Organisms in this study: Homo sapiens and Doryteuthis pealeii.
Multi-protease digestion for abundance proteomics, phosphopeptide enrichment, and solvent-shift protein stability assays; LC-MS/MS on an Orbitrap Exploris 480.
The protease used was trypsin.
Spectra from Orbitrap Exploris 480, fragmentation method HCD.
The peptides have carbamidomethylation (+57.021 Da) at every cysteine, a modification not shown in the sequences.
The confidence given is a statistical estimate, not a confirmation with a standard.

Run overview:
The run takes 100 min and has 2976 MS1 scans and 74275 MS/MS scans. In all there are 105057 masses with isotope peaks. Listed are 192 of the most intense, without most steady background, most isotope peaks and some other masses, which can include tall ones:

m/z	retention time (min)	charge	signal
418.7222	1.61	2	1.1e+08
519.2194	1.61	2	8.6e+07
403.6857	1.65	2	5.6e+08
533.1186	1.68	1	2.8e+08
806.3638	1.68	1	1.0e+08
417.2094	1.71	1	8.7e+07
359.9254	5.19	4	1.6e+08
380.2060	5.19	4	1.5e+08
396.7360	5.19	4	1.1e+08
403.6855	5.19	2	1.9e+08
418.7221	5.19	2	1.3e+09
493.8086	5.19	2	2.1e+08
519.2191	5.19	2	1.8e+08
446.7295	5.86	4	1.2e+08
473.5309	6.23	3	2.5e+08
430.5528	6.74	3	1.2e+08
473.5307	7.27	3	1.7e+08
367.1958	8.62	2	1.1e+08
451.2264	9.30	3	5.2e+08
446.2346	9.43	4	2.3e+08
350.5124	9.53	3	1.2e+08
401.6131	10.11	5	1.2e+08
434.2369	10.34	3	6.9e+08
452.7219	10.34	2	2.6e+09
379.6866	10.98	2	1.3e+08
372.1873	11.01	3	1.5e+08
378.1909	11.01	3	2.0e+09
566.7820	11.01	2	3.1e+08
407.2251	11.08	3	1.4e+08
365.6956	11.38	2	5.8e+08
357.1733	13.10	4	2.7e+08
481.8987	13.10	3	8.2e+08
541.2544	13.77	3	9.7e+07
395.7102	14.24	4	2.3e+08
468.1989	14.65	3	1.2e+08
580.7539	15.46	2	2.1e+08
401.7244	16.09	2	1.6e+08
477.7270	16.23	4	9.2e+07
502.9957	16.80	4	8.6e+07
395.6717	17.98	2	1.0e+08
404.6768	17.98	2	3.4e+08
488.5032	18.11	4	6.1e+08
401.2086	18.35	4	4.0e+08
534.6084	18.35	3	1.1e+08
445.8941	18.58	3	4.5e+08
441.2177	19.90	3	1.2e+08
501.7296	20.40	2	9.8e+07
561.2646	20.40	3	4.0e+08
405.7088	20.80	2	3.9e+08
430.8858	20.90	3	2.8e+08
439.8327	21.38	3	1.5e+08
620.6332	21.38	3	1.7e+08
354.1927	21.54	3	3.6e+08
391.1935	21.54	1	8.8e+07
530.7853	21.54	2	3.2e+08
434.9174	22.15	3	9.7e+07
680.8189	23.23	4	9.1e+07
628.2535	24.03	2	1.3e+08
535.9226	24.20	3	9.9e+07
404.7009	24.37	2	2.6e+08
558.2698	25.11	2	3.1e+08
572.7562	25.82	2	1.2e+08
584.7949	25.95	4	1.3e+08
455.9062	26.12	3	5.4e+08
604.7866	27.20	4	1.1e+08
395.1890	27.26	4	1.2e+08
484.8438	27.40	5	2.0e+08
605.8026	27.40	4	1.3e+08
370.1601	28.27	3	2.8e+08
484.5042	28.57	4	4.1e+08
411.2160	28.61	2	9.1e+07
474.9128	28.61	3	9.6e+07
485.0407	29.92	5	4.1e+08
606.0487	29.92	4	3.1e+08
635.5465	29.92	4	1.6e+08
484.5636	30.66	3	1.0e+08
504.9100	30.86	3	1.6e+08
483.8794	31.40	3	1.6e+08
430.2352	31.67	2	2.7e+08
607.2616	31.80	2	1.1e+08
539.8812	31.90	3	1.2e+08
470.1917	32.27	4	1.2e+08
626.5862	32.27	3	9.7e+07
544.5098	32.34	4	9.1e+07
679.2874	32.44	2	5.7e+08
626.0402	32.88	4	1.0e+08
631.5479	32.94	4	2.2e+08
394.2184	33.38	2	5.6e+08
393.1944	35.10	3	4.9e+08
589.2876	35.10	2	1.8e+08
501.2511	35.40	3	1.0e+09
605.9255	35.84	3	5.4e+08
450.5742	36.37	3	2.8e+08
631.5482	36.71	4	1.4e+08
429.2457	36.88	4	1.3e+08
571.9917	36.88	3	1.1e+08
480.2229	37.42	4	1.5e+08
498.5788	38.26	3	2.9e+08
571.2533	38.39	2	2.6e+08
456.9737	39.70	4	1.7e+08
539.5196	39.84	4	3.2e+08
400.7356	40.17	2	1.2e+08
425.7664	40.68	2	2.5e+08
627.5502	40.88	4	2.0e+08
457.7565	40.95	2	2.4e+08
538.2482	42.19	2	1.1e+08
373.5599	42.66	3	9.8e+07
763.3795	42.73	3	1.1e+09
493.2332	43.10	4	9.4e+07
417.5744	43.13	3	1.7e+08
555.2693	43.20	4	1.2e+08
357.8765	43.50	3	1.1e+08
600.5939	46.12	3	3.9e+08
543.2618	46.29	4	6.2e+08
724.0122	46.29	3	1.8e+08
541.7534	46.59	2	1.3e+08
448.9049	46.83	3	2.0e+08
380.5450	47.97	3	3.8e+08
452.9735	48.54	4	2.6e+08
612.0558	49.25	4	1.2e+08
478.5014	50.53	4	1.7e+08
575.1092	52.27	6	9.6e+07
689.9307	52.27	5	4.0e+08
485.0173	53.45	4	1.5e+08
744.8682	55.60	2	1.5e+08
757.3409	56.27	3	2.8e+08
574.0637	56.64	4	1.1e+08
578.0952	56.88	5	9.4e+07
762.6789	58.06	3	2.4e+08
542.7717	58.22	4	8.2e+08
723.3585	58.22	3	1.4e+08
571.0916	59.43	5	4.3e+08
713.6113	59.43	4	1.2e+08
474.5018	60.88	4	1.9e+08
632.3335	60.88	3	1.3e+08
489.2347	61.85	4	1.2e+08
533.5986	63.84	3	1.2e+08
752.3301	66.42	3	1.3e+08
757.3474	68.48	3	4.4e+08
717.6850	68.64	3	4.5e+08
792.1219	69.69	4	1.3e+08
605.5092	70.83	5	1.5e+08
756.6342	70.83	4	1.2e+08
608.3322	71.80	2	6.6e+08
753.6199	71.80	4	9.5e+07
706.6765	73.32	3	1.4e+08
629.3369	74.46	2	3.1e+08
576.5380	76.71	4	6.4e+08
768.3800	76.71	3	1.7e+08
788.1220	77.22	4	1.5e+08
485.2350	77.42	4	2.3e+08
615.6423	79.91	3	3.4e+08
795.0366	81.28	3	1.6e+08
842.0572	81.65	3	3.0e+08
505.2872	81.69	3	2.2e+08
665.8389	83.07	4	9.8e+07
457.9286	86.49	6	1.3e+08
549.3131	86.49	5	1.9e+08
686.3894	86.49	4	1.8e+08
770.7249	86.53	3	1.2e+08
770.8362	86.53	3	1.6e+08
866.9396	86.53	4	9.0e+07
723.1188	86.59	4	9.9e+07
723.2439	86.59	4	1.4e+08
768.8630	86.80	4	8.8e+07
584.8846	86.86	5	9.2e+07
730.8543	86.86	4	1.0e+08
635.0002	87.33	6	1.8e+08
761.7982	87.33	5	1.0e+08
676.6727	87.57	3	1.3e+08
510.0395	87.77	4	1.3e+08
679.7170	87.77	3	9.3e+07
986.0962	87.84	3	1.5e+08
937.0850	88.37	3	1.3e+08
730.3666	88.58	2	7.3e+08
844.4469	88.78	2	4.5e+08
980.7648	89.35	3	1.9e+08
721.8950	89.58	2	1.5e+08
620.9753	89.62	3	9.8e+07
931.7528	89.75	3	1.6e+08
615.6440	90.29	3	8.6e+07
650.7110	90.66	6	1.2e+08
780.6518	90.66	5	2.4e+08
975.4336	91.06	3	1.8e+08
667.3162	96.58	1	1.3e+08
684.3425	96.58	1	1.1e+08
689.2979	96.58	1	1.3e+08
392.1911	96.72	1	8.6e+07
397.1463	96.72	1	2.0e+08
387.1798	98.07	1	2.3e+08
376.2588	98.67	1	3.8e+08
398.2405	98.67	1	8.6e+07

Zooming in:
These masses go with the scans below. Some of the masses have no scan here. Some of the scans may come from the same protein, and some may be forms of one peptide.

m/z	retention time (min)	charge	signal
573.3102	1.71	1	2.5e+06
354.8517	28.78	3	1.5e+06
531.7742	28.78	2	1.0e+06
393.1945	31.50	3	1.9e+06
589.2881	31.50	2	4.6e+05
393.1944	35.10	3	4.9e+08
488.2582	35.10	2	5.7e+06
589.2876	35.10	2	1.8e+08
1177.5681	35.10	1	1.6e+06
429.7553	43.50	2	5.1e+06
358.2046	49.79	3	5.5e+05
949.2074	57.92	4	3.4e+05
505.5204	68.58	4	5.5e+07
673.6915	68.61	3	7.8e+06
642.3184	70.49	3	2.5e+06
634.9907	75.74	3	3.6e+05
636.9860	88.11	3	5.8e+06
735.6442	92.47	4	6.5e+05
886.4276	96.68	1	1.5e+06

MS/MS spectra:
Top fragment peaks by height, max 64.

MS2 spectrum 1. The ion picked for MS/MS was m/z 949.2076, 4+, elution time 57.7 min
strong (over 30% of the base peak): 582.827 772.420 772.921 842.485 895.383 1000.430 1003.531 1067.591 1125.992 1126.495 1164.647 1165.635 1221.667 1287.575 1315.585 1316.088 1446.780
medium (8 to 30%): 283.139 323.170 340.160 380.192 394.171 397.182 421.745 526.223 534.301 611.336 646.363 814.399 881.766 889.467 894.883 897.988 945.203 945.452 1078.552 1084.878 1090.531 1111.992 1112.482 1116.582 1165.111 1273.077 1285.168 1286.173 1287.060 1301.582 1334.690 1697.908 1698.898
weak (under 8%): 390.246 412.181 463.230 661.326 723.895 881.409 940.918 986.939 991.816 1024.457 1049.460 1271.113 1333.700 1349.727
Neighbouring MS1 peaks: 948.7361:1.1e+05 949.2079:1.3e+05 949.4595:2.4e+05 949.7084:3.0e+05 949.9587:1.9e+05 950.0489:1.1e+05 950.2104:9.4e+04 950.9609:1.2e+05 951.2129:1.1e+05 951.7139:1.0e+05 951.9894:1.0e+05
Fragment assignments: 283.14 (int. GPQ) | 323.17 (int. PPQ) | 340.16 (int. PQN) | 380.19 (int. GPPQ) | 390.25 (y3) | 397.18 (int. GPQN) | 421.75 (y7++) | 463.23 (int. PGGPPG) | 534.30 (y9++) | 582.83 (y10++) | 611.34 (y11++) | 646.36 (y5) | 723.90 (y13++) | 772.42 (y14++) | 772.92 (y14++ M+1) | 842.49 (y7) | 889.47 (y27+++) | 897.99 (y17++) | 1003.53 (y20++) | 1067.59 (y9) | 1164.65 (y10) | 1221.67 (y11) | 1285.17 (y26++) | 1333.70 (y27++) | 1349.73 (y12) | 1446.78 (y13) | 1697.91 (y16) | 1698.90 (y16 M+1)
Sequences that fit: {"S[+79.9663]GPQNPQAGPGGPPSGPPQPGGPPGPPQGPPQPVQQSKR": 0.55, "SGPQNPQAGPGGPPS[+79.9663]GPPQPGGPPGPPQGPPQPVQQSKR": 0.30}
Source protein: Synaptobrevin (P47194, Doryteuthis pealeii)

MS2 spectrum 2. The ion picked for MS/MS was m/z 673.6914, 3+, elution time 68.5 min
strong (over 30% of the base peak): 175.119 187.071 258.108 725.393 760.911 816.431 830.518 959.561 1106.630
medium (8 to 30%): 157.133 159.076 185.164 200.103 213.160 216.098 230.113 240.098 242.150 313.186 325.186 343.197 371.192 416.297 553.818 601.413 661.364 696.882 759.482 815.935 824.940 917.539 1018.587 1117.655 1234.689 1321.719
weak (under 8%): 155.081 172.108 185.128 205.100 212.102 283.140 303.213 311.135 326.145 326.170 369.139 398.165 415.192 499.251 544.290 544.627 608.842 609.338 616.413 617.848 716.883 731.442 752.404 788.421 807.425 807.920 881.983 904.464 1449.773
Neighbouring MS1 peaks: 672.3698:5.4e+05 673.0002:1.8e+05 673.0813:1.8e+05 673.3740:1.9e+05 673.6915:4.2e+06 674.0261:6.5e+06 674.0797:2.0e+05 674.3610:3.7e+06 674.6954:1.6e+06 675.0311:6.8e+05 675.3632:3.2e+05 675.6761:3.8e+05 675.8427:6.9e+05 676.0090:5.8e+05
Fragment assignments: 157.13 (int. AL-CO) | 159.08 (a2) | 172.11 (int. QA-CO) | 175.12 (y1) | 185.13 (int. AL) | 187.07 (b2) | 200.10 (int. QA) | 216.10 (int. SQ) | 230.11 (a3) | 240.10 (b3-H2O) | 242.15 (int. LQ) | 258.11 (b3) | 303.21 (y2) | 313.19 (int. ALQ) | 343.20 (a4) | 371.19 (b4) | 416.30 (y3) | 499.25 (b5) | 553.82 (y10++) | 601.41 (y5) | 608.84 (y11-H2O++) | 609.34 (y11-NH3++) | 617.85 (y11++) | 661.36 (y12++) | 696.88 (y13++) | 716.88 (y14-NH3++) | 725.39 (y14++) | 752.40 (y15-NH3++) | 759.48 (y7) | 760.91 (y15++) | 815.94 (y16-H2O++) | 816.43 (y16-NH3++) | 824.94 (y16++) | 830.52 (y8) | 959.56 (y9) | 1106.63 (y10) | 1234.69 (y11) | 1321.72 (y12) | 1449.77 (y14)
Sequences that fit: {"ADALQAGASQFEASAGKLKR": 0.99}
Source protein: Synaptobrevin (P47194, Doryteuthis pealeii)

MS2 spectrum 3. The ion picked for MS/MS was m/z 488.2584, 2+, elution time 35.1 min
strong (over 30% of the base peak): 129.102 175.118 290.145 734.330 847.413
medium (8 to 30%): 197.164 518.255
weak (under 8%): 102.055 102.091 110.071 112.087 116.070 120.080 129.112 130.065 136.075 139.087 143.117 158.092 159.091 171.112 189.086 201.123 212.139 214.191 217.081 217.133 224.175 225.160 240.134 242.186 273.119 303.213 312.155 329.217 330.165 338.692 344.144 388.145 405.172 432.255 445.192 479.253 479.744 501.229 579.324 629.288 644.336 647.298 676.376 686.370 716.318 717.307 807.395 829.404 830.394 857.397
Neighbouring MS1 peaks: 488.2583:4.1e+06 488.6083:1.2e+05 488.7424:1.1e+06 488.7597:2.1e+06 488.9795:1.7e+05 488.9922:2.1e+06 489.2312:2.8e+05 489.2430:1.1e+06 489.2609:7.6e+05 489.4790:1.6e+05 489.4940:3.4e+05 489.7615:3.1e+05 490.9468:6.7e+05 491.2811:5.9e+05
Fragment assignments: 102.06 (immonium E) | 112.09 (immonium R-NH3) | 129.11 (immonium R) | 158.09 (y1-NH3) | 175.12 (y1) | 189.09 (int. SE-CO) | 201.12 (int. IS) | 214.19 (a2) | 217.08 (int. SE) | 224.18 (b2-H2O) | 225.16 (b2-NH3) | 242.19 (b2) | 273.12 (y2-NH3) | 290.15 (y2) | 312.16 (int. ISE-H2O) | 329.22 (b3) | 330.17 (int. ISE) | 344.14 (int. LDD) | 388.15 (y3-NH3) | 405.17 (y3) | 445.19 (int. SELD) | 479.25 (precursor-H2O++) | 479.74 (precursor-NH3++) | 501.23 (y4-NH3) | 518.26 (y4) | 629.29 (y5-H2O) | 647.30 (y5) | 686.37 (b6) | 716.32 (y6-H2O) | 717.31 (y6-NH3) | 734.33 (y6) | 829.40 (y7-H2O) | 830.39 (y7-NH3) | 847.41 (y7)
Sequences that fit: {"KISELDDR": 0.50, "KLSELDDR": 0.50}
Source protein: Synaptobrevin (P47194, Doryteuthis pealeii) (or a close relative)

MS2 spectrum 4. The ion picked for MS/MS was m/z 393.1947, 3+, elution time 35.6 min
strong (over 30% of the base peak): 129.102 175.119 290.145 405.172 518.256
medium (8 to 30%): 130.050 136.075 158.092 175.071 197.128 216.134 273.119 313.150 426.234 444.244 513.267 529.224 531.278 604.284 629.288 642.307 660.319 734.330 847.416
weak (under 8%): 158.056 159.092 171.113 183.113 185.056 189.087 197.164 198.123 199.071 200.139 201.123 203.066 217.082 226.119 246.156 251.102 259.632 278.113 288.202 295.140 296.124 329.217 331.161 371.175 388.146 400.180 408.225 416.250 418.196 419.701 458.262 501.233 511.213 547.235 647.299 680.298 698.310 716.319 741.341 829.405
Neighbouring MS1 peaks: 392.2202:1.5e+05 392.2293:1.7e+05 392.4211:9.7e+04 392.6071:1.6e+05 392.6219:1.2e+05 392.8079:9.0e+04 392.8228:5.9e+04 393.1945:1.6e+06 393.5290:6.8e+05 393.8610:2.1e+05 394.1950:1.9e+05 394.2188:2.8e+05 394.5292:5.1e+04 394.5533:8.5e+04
Fragment assignments: 158.09 (y1-NH3) | 175.07 (a2) | 175.12 (y1) | 183.11 (int. IS-H2O) | 185.06 (b2-H2O) | 189.09 (int. SE-CO) | 198.12 (int. SK-H2O) | 199.07 (int. SE-H2O) | 201.12 (int. IS) | 203.07 (b2) | 216.13 (int. SK) | 217.08 (int. SE) | 259.63 (y4++) | 273.12 (y2-NH3) | 290.15 (y2) | 313.15 (b3-H2O) | 329.22 (int. SKI) | 331.16 (b3) | 388.15 (y3-NH3) | 405.17 (y3) | 416.25 (a4) | 426.23 (b4-H2O) | 444.24 (b4) | 458.26 (int. KISE) | 501.23 (y4-NH3) | 513.27 (b5-H2O) | 518.26 (y4) | 531.28 (b5) | 629.29 (y5-H2O) | 642.31 (b6-H2O) | 647.30 (y5) | 660.32 (b6) | 716.32 (y6-H2O) | 734.33 (y6) | 829.41 (y7-H2O) | 847.42 (y7)
Sequences that fit: {"DSKISELDDR": 0.99}
Source protein: Synaptobrevin (P47194, Doryteuthis pealeii)

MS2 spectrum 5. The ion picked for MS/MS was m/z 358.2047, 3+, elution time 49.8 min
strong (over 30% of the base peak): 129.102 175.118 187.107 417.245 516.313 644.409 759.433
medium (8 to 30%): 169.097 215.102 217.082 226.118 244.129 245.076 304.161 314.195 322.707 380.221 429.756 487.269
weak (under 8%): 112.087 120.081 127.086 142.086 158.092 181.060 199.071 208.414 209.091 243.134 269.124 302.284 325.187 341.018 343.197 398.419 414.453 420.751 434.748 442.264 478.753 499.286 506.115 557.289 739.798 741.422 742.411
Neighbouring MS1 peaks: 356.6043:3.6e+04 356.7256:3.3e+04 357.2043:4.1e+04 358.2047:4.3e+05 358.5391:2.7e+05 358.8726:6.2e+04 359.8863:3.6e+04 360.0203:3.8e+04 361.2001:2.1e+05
Fragment assignments: 112.09 (immonium R-NH3) | 158.09 (y1-NH3) | 175.12 (y1) | 187.11 (a2) | 215.10 (b2) | 243.13 (int. LE) | 244.13 (int. DK) | 304.16 (y2) | 314.20 (y5-NH3++) | 322.71 (y5++) | 343.20 (int. VDK) | 380.22 (y6++) | 417.25 (y3) | 420.75 (y7-H2O++) | 429.76 (y7++) | 442.26 (int. VDKV) | 478.75 (y8-NH3++) | 487.27 (y8++) | 499.29 (y4-NH3) | 516.31 (y4) | 557.29 (b5) | 644.41 (y5) | 741.42 (y6-H2O) | 742.41 (y6-NH3) | 759.43 (y6)
Sequences that fit: {"VN[+0.9840]VDKVLER": 0.99}
Source protein: Synaptobrevin (P47194, Doryteuthis pealeii) (or a close relative)

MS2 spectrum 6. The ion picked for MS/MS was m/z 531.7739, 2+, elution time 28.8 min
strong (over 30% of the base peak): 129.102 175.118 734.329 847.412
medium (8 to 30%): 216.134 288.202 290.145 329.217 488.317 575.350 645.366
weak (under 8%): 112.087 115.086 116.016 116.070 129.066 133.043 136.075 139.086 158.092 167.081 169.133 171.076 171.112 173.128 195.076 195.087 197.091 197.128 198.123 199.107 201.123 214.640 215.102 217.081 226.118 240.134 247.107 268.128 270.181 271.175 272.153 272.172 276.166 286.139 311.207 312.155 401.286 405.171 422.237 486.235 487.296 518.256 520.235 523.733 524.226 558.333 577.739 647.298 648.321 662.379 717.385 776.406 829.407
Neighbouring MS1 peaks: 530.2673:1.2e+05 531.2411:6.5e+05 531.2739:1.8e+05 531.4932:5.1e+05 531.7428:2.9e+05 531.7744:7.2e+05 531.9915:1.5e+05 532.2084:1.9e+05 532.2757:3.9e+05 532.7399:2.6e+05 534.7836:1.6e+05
Against scan 4, the neutral mass is about 115.03 Da lighter. Recurring here: that scan's y1, y2, y3, y4, y5, y6 and y7. Shifted by that mass: scan 4's b3 to 216.13 (b2 here), b4 to 329.22 (b3 here).
Fragment assignments: 112.09 (immonium R-NH3) | 158.09 (y1-NH3) | 173.13 (int. IS-CO) | 175.12 (y1) | 198.12 (b2-H2O) | 199.11 (b2-NH3) | 201.12 (int. IS) | 216.13 (b2) | 217.08 (int. SE) | 290.15 (y2) | 311.21 (b3-H2O) | 329.22 (b3) | 405.17 (y3) | 518.26 (y4) | 647.30 (y5) | 734.33 (y6) | 829.41 (y7-H2O) | 847.41 (y7)
Sequences that fit: {"SKISELDDR": 0.99}
Source protein: Synaptobrevin (P47194, Doryteuthis pealeii)

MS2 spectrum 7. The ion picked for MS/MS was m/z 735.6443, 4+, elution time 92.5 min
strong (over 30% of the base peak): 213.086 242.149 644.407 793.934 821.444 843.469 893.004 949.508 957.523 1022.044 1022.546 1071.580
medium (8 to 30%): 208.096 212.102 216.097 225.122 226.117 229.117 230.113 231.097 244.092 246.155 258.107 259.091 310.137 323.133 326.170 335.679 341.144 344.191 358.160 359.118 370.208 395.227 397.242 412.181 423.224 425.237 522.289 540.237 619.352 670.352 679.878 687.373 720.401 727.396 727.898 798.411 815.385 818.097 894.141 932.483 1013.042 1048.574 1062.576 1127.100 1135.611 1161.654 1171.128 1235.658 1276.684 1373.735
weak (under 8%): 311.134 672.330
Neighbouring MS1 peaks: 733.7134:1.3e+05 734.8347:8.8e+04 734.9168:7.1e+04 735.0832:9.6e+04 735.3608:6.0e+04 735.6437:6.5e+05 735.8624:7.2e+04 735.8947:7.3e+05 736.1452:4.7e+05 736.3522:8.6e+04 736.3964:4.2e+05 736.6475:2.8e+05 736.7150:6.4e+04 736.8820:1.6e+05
Fragment assignments: 212.10 (int. QT-H2O) | 225.12 (b2-NH3) | 229.12 (int. VE) | 230.11 (int. QT) | 231.10 (int. EE-CO) | 242.15 (b2) | 259.09 (int. EE) | 358.16 (int. VEE) | 370.21 (b3) | 644.41 (y5) | 670.35 (b6) | 679.88 (y11++) | 793.93 (y13++) | 798.41 (b7) | 843.47 (y14++) | 893.00 (y15++) | 957.52 (y16++) | 1013.04 (y17-H2O++) | 1022.04 (y17++) | 1022.55 (y17++ M+1) | 1062.58 (y18-H2O++) | 1071.58 (y18++) | 1127.10 (y19-NH3++) | 1135.61 (y19++) | 1171.13 (y20++) | 1276.68 (y22-H2O++)
Sequences that fit: {"LQQTQAQVEEVVDIMRVNVDKVLER": 0.99}
Source protein: Synaptobrevin (P47194, Doryteuthis pealeii)

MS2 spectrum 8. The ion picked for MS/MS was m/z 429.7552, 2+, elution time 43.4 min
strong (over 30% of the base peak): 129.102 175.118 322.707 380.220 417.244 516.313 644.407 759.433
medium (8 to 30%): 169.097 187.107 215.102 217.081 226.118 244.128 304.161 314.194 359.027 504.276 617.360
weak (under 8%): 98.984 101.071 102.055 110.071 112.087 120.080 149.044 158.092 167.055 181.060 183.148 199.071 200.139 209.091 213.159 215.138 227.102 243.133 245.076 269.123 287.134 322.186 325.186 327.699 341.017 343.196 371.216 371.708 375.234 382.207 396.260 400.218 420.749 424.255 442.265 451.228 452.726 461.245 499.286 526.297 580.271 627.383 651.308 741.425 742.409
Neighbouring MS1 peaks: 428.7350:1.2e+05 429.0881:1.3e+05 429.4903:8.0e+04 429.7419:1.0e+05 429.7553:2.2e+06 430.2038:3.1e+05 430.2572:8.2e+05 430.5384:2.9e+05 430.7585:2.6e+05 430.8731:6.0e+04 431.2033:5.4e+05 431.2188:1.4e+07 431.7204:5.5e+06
Relative to scan 5, the neutral mass is about 214.10 Da lighter. Shared peaks include that scan's y1, y2, y3, y4, y5, y5++, y6 and y6++. Moved by the same mass: that scan's b5 to 343.20 (b3 here).
Fragment assignments: 102.06 (immonium E) | 112.09 (immonium R-NH3) | 158.09 (y1-NH3) | 175.12 (y1) | 187.11 (a2) | 213.16 (int. VL) | 215.10 (b2) | 215.14 (int. LE-CO) | 243.13 (int. LE) | 244.13 (int. DK) | 287.13 (y2-NH3) | 304.16 (y2) | 314.19 (y5-NH3++) | 322.71 (y5++) | 325.19 (b3-H2O) | 343.20 (b3) | 371.22 (y6-H2O++) | 371.71 (y6-NH3++) | 380.22 (y6++) | 400.22 (y3-NH3) | 417.24 (y3) | 420.75 (precursor-H2O++) | 424.26 (b4-H2O) | 442.27 (b4) | 499.29 (y4-NH3) | 516.31 (y4) | 627.38 (y5-NH3) | 644.41 (y5) | 741.43 (y6-H2O) | 742.41 (y6-NH3) | 759.43 (y6)
Sequences that fit: {"VDKVLER": 0.99}
Source protein: Synaptobrevin (P47194, Doryteuthis pealeii) (or a close relative)

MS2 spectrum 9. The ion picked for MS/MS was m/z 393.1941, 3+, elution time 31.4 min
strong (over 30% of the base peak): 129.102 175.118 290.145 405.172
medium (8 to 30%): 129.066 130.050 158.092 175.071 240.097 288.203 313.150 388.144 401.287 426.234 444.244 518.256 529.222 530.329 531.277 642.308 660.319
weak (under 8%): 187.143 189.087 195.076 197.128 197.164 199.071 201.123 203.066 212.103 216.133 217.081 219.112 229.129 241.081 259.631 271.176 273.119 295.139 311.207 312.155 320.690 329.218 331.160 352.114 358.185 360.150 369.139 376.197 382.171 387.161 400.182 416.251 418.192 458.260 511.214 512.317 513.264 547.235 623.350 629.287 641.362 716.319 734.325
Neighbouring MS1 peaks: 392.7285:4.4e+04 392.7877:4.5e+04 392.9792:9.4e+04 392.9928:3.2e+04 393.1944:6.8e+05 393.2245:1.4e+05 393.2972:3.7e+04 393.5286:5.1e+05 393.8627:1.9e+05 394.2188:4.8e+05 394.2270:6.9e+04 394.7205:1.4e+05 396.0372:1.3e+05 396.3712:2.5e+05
The same precursor as scan 4, but 4 min earlier. The peaks in common include scan 4's b5, b6, y1, y2, y3, y4, y4++ and y6.
Fragment assignments: 158.09 (y1-NH3) | 175.07 (a2) | 175.12 (y1) | 189.09 (int. SE-CO) | 199.07 (int. SE-H2O) | 201.12 (int. IS) | 203.07 (b2) | 216.13 (int. SK) | 217.08 (int. SE) | 259.63 (y4++) | 273.12 (y2-NH3) | 290.15 (y2) | 311.21 (int. SKI-H2O) | 313.15 (b3-H2O) | 329.22 (int. SKI) | 331.16 (b3) | 387.16 (y3-H2O) | 388.14 (y3-NH3) | 405.17 (y3) | 416.25 (a4) | 426.23 (b4-H2O) | 444.24 (b4) | 458.26 (int. KISE) | 513.26 (b5-H2O) | 518.26 (y4) | 531.28 (b5) | 629.29 (y5-H2O) | 642.31 (b6-H2O) | 660.32 (b6) | 716.32 (y6-H2O) | 734.33 (y6)
Sequences that fit: {"DSKISELDDR": 0.99}
Source protein: Synaptobrevin (P47194, Doryteuthis pealeii)

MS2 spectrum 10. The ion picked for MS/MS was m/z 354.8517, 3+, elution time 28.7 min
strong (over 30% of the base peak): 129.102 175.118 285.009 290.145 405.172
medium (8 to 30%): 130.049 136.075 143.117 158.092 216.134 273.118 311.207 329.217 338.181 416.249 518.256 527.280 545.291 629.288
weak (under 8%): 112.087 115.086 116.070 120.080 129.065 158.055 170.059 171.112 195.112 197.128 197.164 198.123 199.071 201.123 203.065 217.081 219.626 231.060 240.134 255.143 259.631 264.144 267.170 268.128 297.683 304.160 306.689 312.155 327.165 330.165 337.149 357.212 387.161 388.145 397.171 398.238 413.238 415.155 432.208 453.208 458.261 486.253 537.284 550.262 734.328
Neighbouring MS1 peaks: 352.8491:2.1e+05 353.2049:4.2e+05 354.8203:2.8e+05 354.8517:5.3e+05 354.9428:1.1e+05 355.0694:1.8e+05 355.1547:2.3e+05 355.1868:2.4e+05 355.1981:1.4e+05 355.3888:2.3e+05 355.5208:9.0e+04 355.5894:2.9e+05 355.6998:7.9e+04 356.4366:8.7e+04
The same neutral mass as scan 6, at another charge and at about the same time. Recurring here: that scan's b2, b3, y1, y2, y3, y4 and y6.
Fragment assignments: 112.09 (immonium R-NH3) | 158.09 (y1-NH3) | 175.12 (y1) | 198.12 (b2-H2O) | 199.07 (int. SE-H2O) | 201.12 (int. IS) | 203.07 (int. DD-CO) | 216.13 (b2) | 217.08 (int. SE) | 231.06 (int. DD) | 259.63 (y4++) | 264.14 (b5-H2O++) | 273.12 (y2-NH3) | 290.15 (y2) | 311.21 (b3-H2O) | 312.16 (int. ISE-H2O) | 329.22 (b3) | 330.17 (int. ISE) | 387.16 (y3-H2O) | 388.15 (y3-NH3) | 398.24 (b4-H2O) | 405.17 (y3) | 416.25 (b4) | 458.26 (int. KISE) | 518.26 (y4) | 527.28 (b5-H2O) | 545.29 (b5) | 629.29 (y5-H2O) | 734.33 (y6)
Sequences that fit: {"SKISELDDR": 0.99}
Source protein: Synaptobrevin (P47194, Doryteuthis pealeii)

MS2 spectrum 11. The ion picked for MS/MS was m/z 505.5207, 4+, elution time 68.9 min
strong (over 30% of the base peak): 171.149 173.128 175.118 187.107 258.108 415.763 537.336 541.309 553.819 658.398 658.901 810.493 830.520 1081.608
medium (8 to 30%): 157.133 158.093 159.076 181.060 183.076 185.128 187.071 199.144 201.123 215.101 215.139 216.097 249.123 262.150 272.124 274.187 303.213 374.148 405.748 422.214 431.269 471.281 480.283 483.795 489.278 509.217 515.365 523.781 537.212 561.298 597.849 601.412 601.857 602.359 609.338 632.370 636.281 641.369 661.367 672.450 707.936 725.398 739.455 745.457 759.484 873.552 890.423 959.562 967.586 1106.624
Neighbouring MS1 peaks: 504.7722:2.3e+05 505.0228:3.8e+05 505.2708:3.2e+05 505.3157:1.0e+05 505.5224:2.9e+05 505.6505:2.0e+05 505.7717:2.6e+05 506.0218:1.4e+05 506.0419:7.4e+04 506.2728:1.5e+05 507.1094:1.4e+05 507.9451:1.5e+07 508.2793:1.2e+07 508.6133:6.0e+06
The same neutral mass as scan 2, in a different charge state and at about the same time. Shared peaks include that scan's y5, y7, y8, y9, y10, y10++, y12++ and y14++.
Fragment assignments: 158.09 (y1-NH3) | 159.08 (a2) | 175.12 (y1) | 187.07 (b2) | 216.10 (int. GAS) | 258.11 (b3) | 303.21 (y2) | 415.76 (y8++) | 471.28 (y9-H2O++) | 480.28 (y9++) | 553.82 (y10++) | 601.41 (y5) | 609.34 (y11-NH3++) | 661.37 (y12++) | 672.45 (y6) | 725.40 (y14++) | 759.48 (y7) | 830.52 (y8) | 959.56 (y9) | 1106.62 (y10)
Sequences that fit: {"ADALQAGASQFEASAGKLKR": 0.99}
Source protein: Synaptobrevin (P47194, Doryteuthis pealeii)

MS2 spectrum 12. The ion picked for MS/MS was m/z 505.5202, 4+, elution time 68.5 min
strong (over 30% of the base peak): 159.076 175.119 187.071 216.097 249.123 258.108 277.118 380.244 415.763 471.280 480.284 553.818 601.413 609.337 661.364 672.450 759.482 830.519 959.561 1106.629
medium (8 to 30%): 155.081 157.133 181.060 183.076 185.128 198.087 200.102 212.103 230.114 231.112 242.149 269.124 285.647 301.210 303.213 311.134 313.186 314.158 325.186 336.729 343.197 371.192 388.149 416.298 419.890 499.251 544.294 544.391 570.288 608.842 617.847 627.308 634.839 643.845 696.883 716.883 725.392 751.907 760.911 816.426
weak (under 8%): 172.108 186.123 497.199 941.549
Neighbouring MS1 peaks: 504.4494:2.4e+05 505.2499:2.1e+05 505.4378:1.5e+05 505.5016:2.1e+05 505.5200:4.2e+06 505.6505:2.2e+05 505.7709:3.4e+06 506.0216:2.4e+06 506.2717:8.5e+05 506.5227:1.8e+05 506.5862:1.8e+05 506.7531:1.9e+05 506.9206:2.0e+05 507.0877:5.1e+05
The same neutral mass as scan 2, at another charge and at about the same time. Recurring here: scan 2's y9, y10, y10++, y11++, y12++, y13++, y14++ and y15++.
Fragment assignments: 157.13 (int. AL-CO) | 159.08 (a2) | 172.11 (int. QA-CO) | 175.12 (y1) | 185.13 (int. AL) | 186.12 (int. GK) | 187.07 (b2) | 198.09 (int. SQ-H2O) | 200.10 (int. QA) | 216.10 (int. SQ) | 230.11 (a3) | 242.15 (int. LQ) | 249.12 (int. FE-CO) | 258.11 (b3) | 277.12 (int. FE) | 301.21 (y5++) | 303.21 (y2) | 313.19 (int. ALQ) | 336.73 (y6++) | 343.20 (a4) | 371.19 (b4) | 380.24 (y7++) | 415.76 (y8++) | 416.30 (y3) | 471.28 (y9-H2O++) | 480.28 (y9++) | 499.25 (b5) | 544.39 (y4) | 553.82 (y10++) | 570.29 (b6) | 601.41 (y5) | 608.84 (y11-H2O++) | 609.34 (y11-NH3++) | 617.85 (y11++) | 627.31 (b7) | 661.36 (y12++) | 672.45 (y6) | 696.88 (y13++) | 716.88 (y14-NH3++) | 725.39 (y14++) | 751.91 (y15-H2O++) | 759.48 (y7) | 760.91 (y15++) | 816.43 (y16-NH3++) | 830.52 (y8) | 941.55 (y9-H2O) | 959.56 (y9) | 1106.63 (y10)
Sequences that fit: {"ADALQAGASQFEASAGKLKR": 0.99}
Source protein: Synaptobrevin (P47194, Doryteuthis pealeii)

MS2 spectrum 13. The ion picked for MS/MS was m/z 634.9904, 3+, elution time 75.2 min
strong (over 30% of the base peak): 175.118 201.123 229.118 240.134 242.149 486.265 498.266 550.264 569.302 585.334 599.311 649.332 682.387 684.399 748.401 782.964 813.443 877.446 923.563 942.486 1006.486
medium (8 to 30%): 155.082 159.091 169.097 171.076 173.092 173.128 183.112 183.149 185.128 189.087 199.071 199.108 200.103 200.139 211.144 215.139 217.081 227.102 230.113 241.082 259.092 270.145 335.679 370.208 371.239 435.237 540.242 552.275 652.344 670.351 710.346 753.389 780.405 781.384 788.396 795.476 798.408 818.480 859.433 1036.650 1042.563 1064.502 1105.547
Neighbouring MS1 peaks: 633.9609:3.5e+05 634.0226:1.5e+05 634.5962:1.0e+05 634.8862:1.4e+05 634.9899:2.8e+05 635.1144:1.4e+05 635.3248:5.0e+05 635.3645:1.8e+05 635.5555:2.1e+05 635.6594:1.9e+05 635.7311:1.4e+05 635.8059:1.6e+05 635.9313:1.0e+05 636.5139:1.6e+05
Relative to scan 7, the neutral mass is about 1036.60 Da lighter. Shared peaks include that scan's b2, b3, b6 and b7.
Fragment assignments: 175.12 (y1) | 242.15 (b2) | 370.21 (b3) | 371.24 (y3-CH4SO) | 435.24 (y3) | 486.27 (y4-CH4SO) | 550.26 (y4) | 585.33 (y5-CH4SO) | 599.31 (b5) | 649.33 (y5) | 652.34 (b6-H2O) | 670.35 (b6) | 684.40 (y6-CH4SO) | 748.40 (y6) | 780.41 (b7-H2O) | 781.38 (b7-NH3) | 798.41 (b7) | 813.44 (y7-CH4SO) | 859.43 (y7-H2O) | 877.45 (y7) | 942.49 (y8-CH4SO) | 1006.49 (y8) | 1105.55 (y9)
Sequences that fit: {"LQQTQAQVEEVVDIM[+15.9949]R": 0.99}
Source protein: Synaptobrevin (P47194, Doryteuthis pealeii)

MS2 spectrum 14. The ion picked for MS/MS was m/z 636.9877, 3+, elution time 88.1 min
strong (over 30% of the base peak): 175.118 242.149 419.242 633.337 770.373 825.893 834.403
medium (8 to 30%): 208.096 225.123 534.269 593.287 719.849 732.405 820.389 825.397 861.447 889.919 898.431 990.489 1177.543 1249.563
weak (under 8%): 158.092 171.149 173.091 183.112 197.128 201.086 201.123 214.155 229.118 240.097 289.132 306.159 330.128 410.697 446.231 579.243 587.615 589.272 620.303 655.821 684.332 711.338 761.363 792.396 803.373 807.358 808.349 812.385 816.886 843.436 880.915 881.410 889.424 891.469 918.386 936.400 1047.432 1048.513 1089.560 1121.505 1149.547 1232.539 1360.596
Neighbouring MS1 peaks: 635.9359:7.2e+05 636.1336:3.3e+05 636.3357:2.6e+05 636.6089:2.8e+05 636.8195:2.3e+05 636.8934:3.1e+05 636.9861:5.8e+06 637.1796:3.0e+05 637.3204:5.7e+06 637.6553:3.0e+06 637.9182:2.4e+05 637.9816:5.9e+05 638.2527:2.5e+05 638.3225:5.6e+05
Fragment assignments: no assignments
Sequences that fit: not identified

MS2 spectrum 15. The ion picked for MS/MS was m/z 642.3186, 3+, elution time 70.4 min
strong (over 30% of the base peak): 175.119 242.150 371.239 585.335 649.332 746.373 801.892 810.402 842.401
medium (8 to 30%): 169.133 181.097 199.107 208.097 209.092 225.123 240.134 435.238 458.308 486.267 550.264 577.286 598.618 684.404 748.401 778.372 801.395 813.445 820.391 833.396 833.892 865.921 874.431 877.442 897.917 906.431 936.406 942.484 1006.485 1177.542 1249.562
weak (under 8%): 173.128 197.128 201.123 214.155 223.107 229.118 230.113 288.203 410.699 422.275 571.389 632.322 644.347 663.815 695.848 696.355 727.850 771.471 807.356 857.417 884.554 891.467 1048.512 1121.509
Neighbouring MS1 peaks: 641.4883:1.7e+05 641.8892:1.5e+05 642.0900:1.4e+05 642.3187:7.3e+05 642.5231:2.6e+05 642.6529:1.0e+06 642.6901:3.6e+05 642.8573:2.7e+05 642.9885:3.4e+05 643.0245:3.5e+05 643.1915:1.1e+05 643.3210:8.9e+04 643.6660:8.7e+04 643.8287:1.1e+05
Fragment assignments: no assignments
Sequences that fit: unknown

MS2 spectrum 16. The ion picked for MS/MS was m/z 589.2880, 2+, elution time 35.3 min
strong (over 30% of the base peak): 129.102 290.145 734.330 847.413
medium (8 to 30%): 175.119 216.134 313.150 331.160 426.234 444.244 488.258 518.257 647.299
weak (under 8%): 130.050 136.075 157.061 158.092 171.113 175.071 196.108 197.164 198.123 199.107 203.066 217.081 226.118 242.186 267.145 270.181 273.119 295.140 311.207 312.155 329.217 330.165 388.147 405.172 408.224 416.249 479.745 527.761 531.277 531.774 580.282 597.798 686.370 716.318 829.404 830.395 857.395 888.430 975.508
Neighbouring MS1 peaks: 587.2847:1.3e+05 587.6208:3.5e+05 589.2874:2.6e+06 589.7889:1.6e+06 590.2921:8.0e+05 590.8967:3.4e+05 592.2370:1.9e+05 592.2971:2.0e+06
Same neutral mass as scan 4, in a different charge state and at about the same time. The peaks in common include scan 4's b5, y1, y2, y3, y4, y5, y6 and y7.
Fragment assignments: 158.09 (y1-NH3) | 175.07 (a2) | 175.12 (y1) | 198.12 (int. SK-H2O) | 203.07 (b2) | 216.13 (int. SK) | 217.08 (int. SE) | 242.19 (int. KI) | 273.12 (y2-NH3) | 290.15 (y2) | 311.21 (int. SKI-H2O) | 312.16 (int. ISE-H2O) | 313.15 (b3-H2O) | 329.22 (int. SKI) | 330.17 (int. ISE) | 331.16 (b3) | 388.15 (y3-NH3) | 405.17 (y3) | 416.25 (a4) | 426.23 (b4-H2O) | 444.24 (b4) | 479.75 (y8-NH3++) | 488.26 (y8++) | 518.26 (y4) | 531.28 (b5) | 531.77 (y9++) | 580.28 (precursor-H2O++) | 647.30 (y5) | 716.32 (y6-H2O) | 734.33 (y6) | 829.40 (y7-H2O) | 830.40 (y7-NH3) | 847.41 (y7) | 888.43 (b8) | 975.51 (y8)
Sequences that fit: {"DSKISELDDR": 0.99}
Source protein: Synaptobrevin (P47194, Doryteuthis pealeii)

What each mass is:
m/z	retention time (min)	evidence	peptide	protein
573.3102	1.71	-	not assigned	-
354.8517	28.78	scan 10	SKISELDDR	Synaptobrevin (P47194)
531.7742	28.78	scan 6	SKISELDDR	Synaptobrevin (P47194)
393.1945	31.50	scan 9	DSKISELDDR	Synaptobrevin (P47194)
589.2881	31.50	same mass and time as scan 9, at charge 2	DSKISELDDR	Synaptobrevin (P47194)
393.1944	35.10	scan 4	DSKISELDDR	Synaptobrevin (P47194)
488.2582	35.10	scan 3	KISELDDR (I or L uncertain)	Synaptobrevin (P47194) (or a close relative)
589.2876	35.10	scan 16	DSKISELDDR	Synaptobrevin (P47194)
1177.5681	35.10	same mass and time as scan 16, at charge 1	DSKISELDDR	Synaptobrevin (P47194)
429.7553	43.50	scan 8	VDKVLER	Synaptobrevin (P47194) (or a close relative)
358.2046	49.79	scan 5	VN[+0.9840]VDKVLER	Synaptobrevin (P47194) (or a close relative)
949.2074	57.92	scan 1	S[+79.9663]GPQNPQAGPGGPPSGPPQPGGPPGPPQGPPQPVQQSKR (site uncertain)	Synaptobrevin (P47194)
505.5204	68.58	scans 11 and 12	ADALQAGASQFEASAGKLKR	Synaptobrevin (P47194)
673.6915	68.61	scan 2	ADALQAGASQFEASAGKLKR	Synaptobrevin (P47194)
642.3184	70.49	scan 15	not assigned	-
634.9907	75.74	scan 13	LQQTQAQVEEVVDIM[+15.9949]R	Synaptobrevin (P47194)
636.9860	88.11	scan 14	not assigned	-
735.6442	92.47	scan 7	LQQTQAQVEEVVDIMRVNVDKVLER	Synaptobrevin (P47194)
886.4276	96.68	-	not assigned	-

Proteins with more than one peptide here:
- Scans 1, 2, 3, 4, 5, 6, 7, 8, 9, 10, 11, 12, 13 and 16: 9 peptides of Synaptobrevin (P47194, Doryteuthis pealeii). These scans cover residues 2-95 of its 125 residues. 3 of the peptides could also come from a close relative.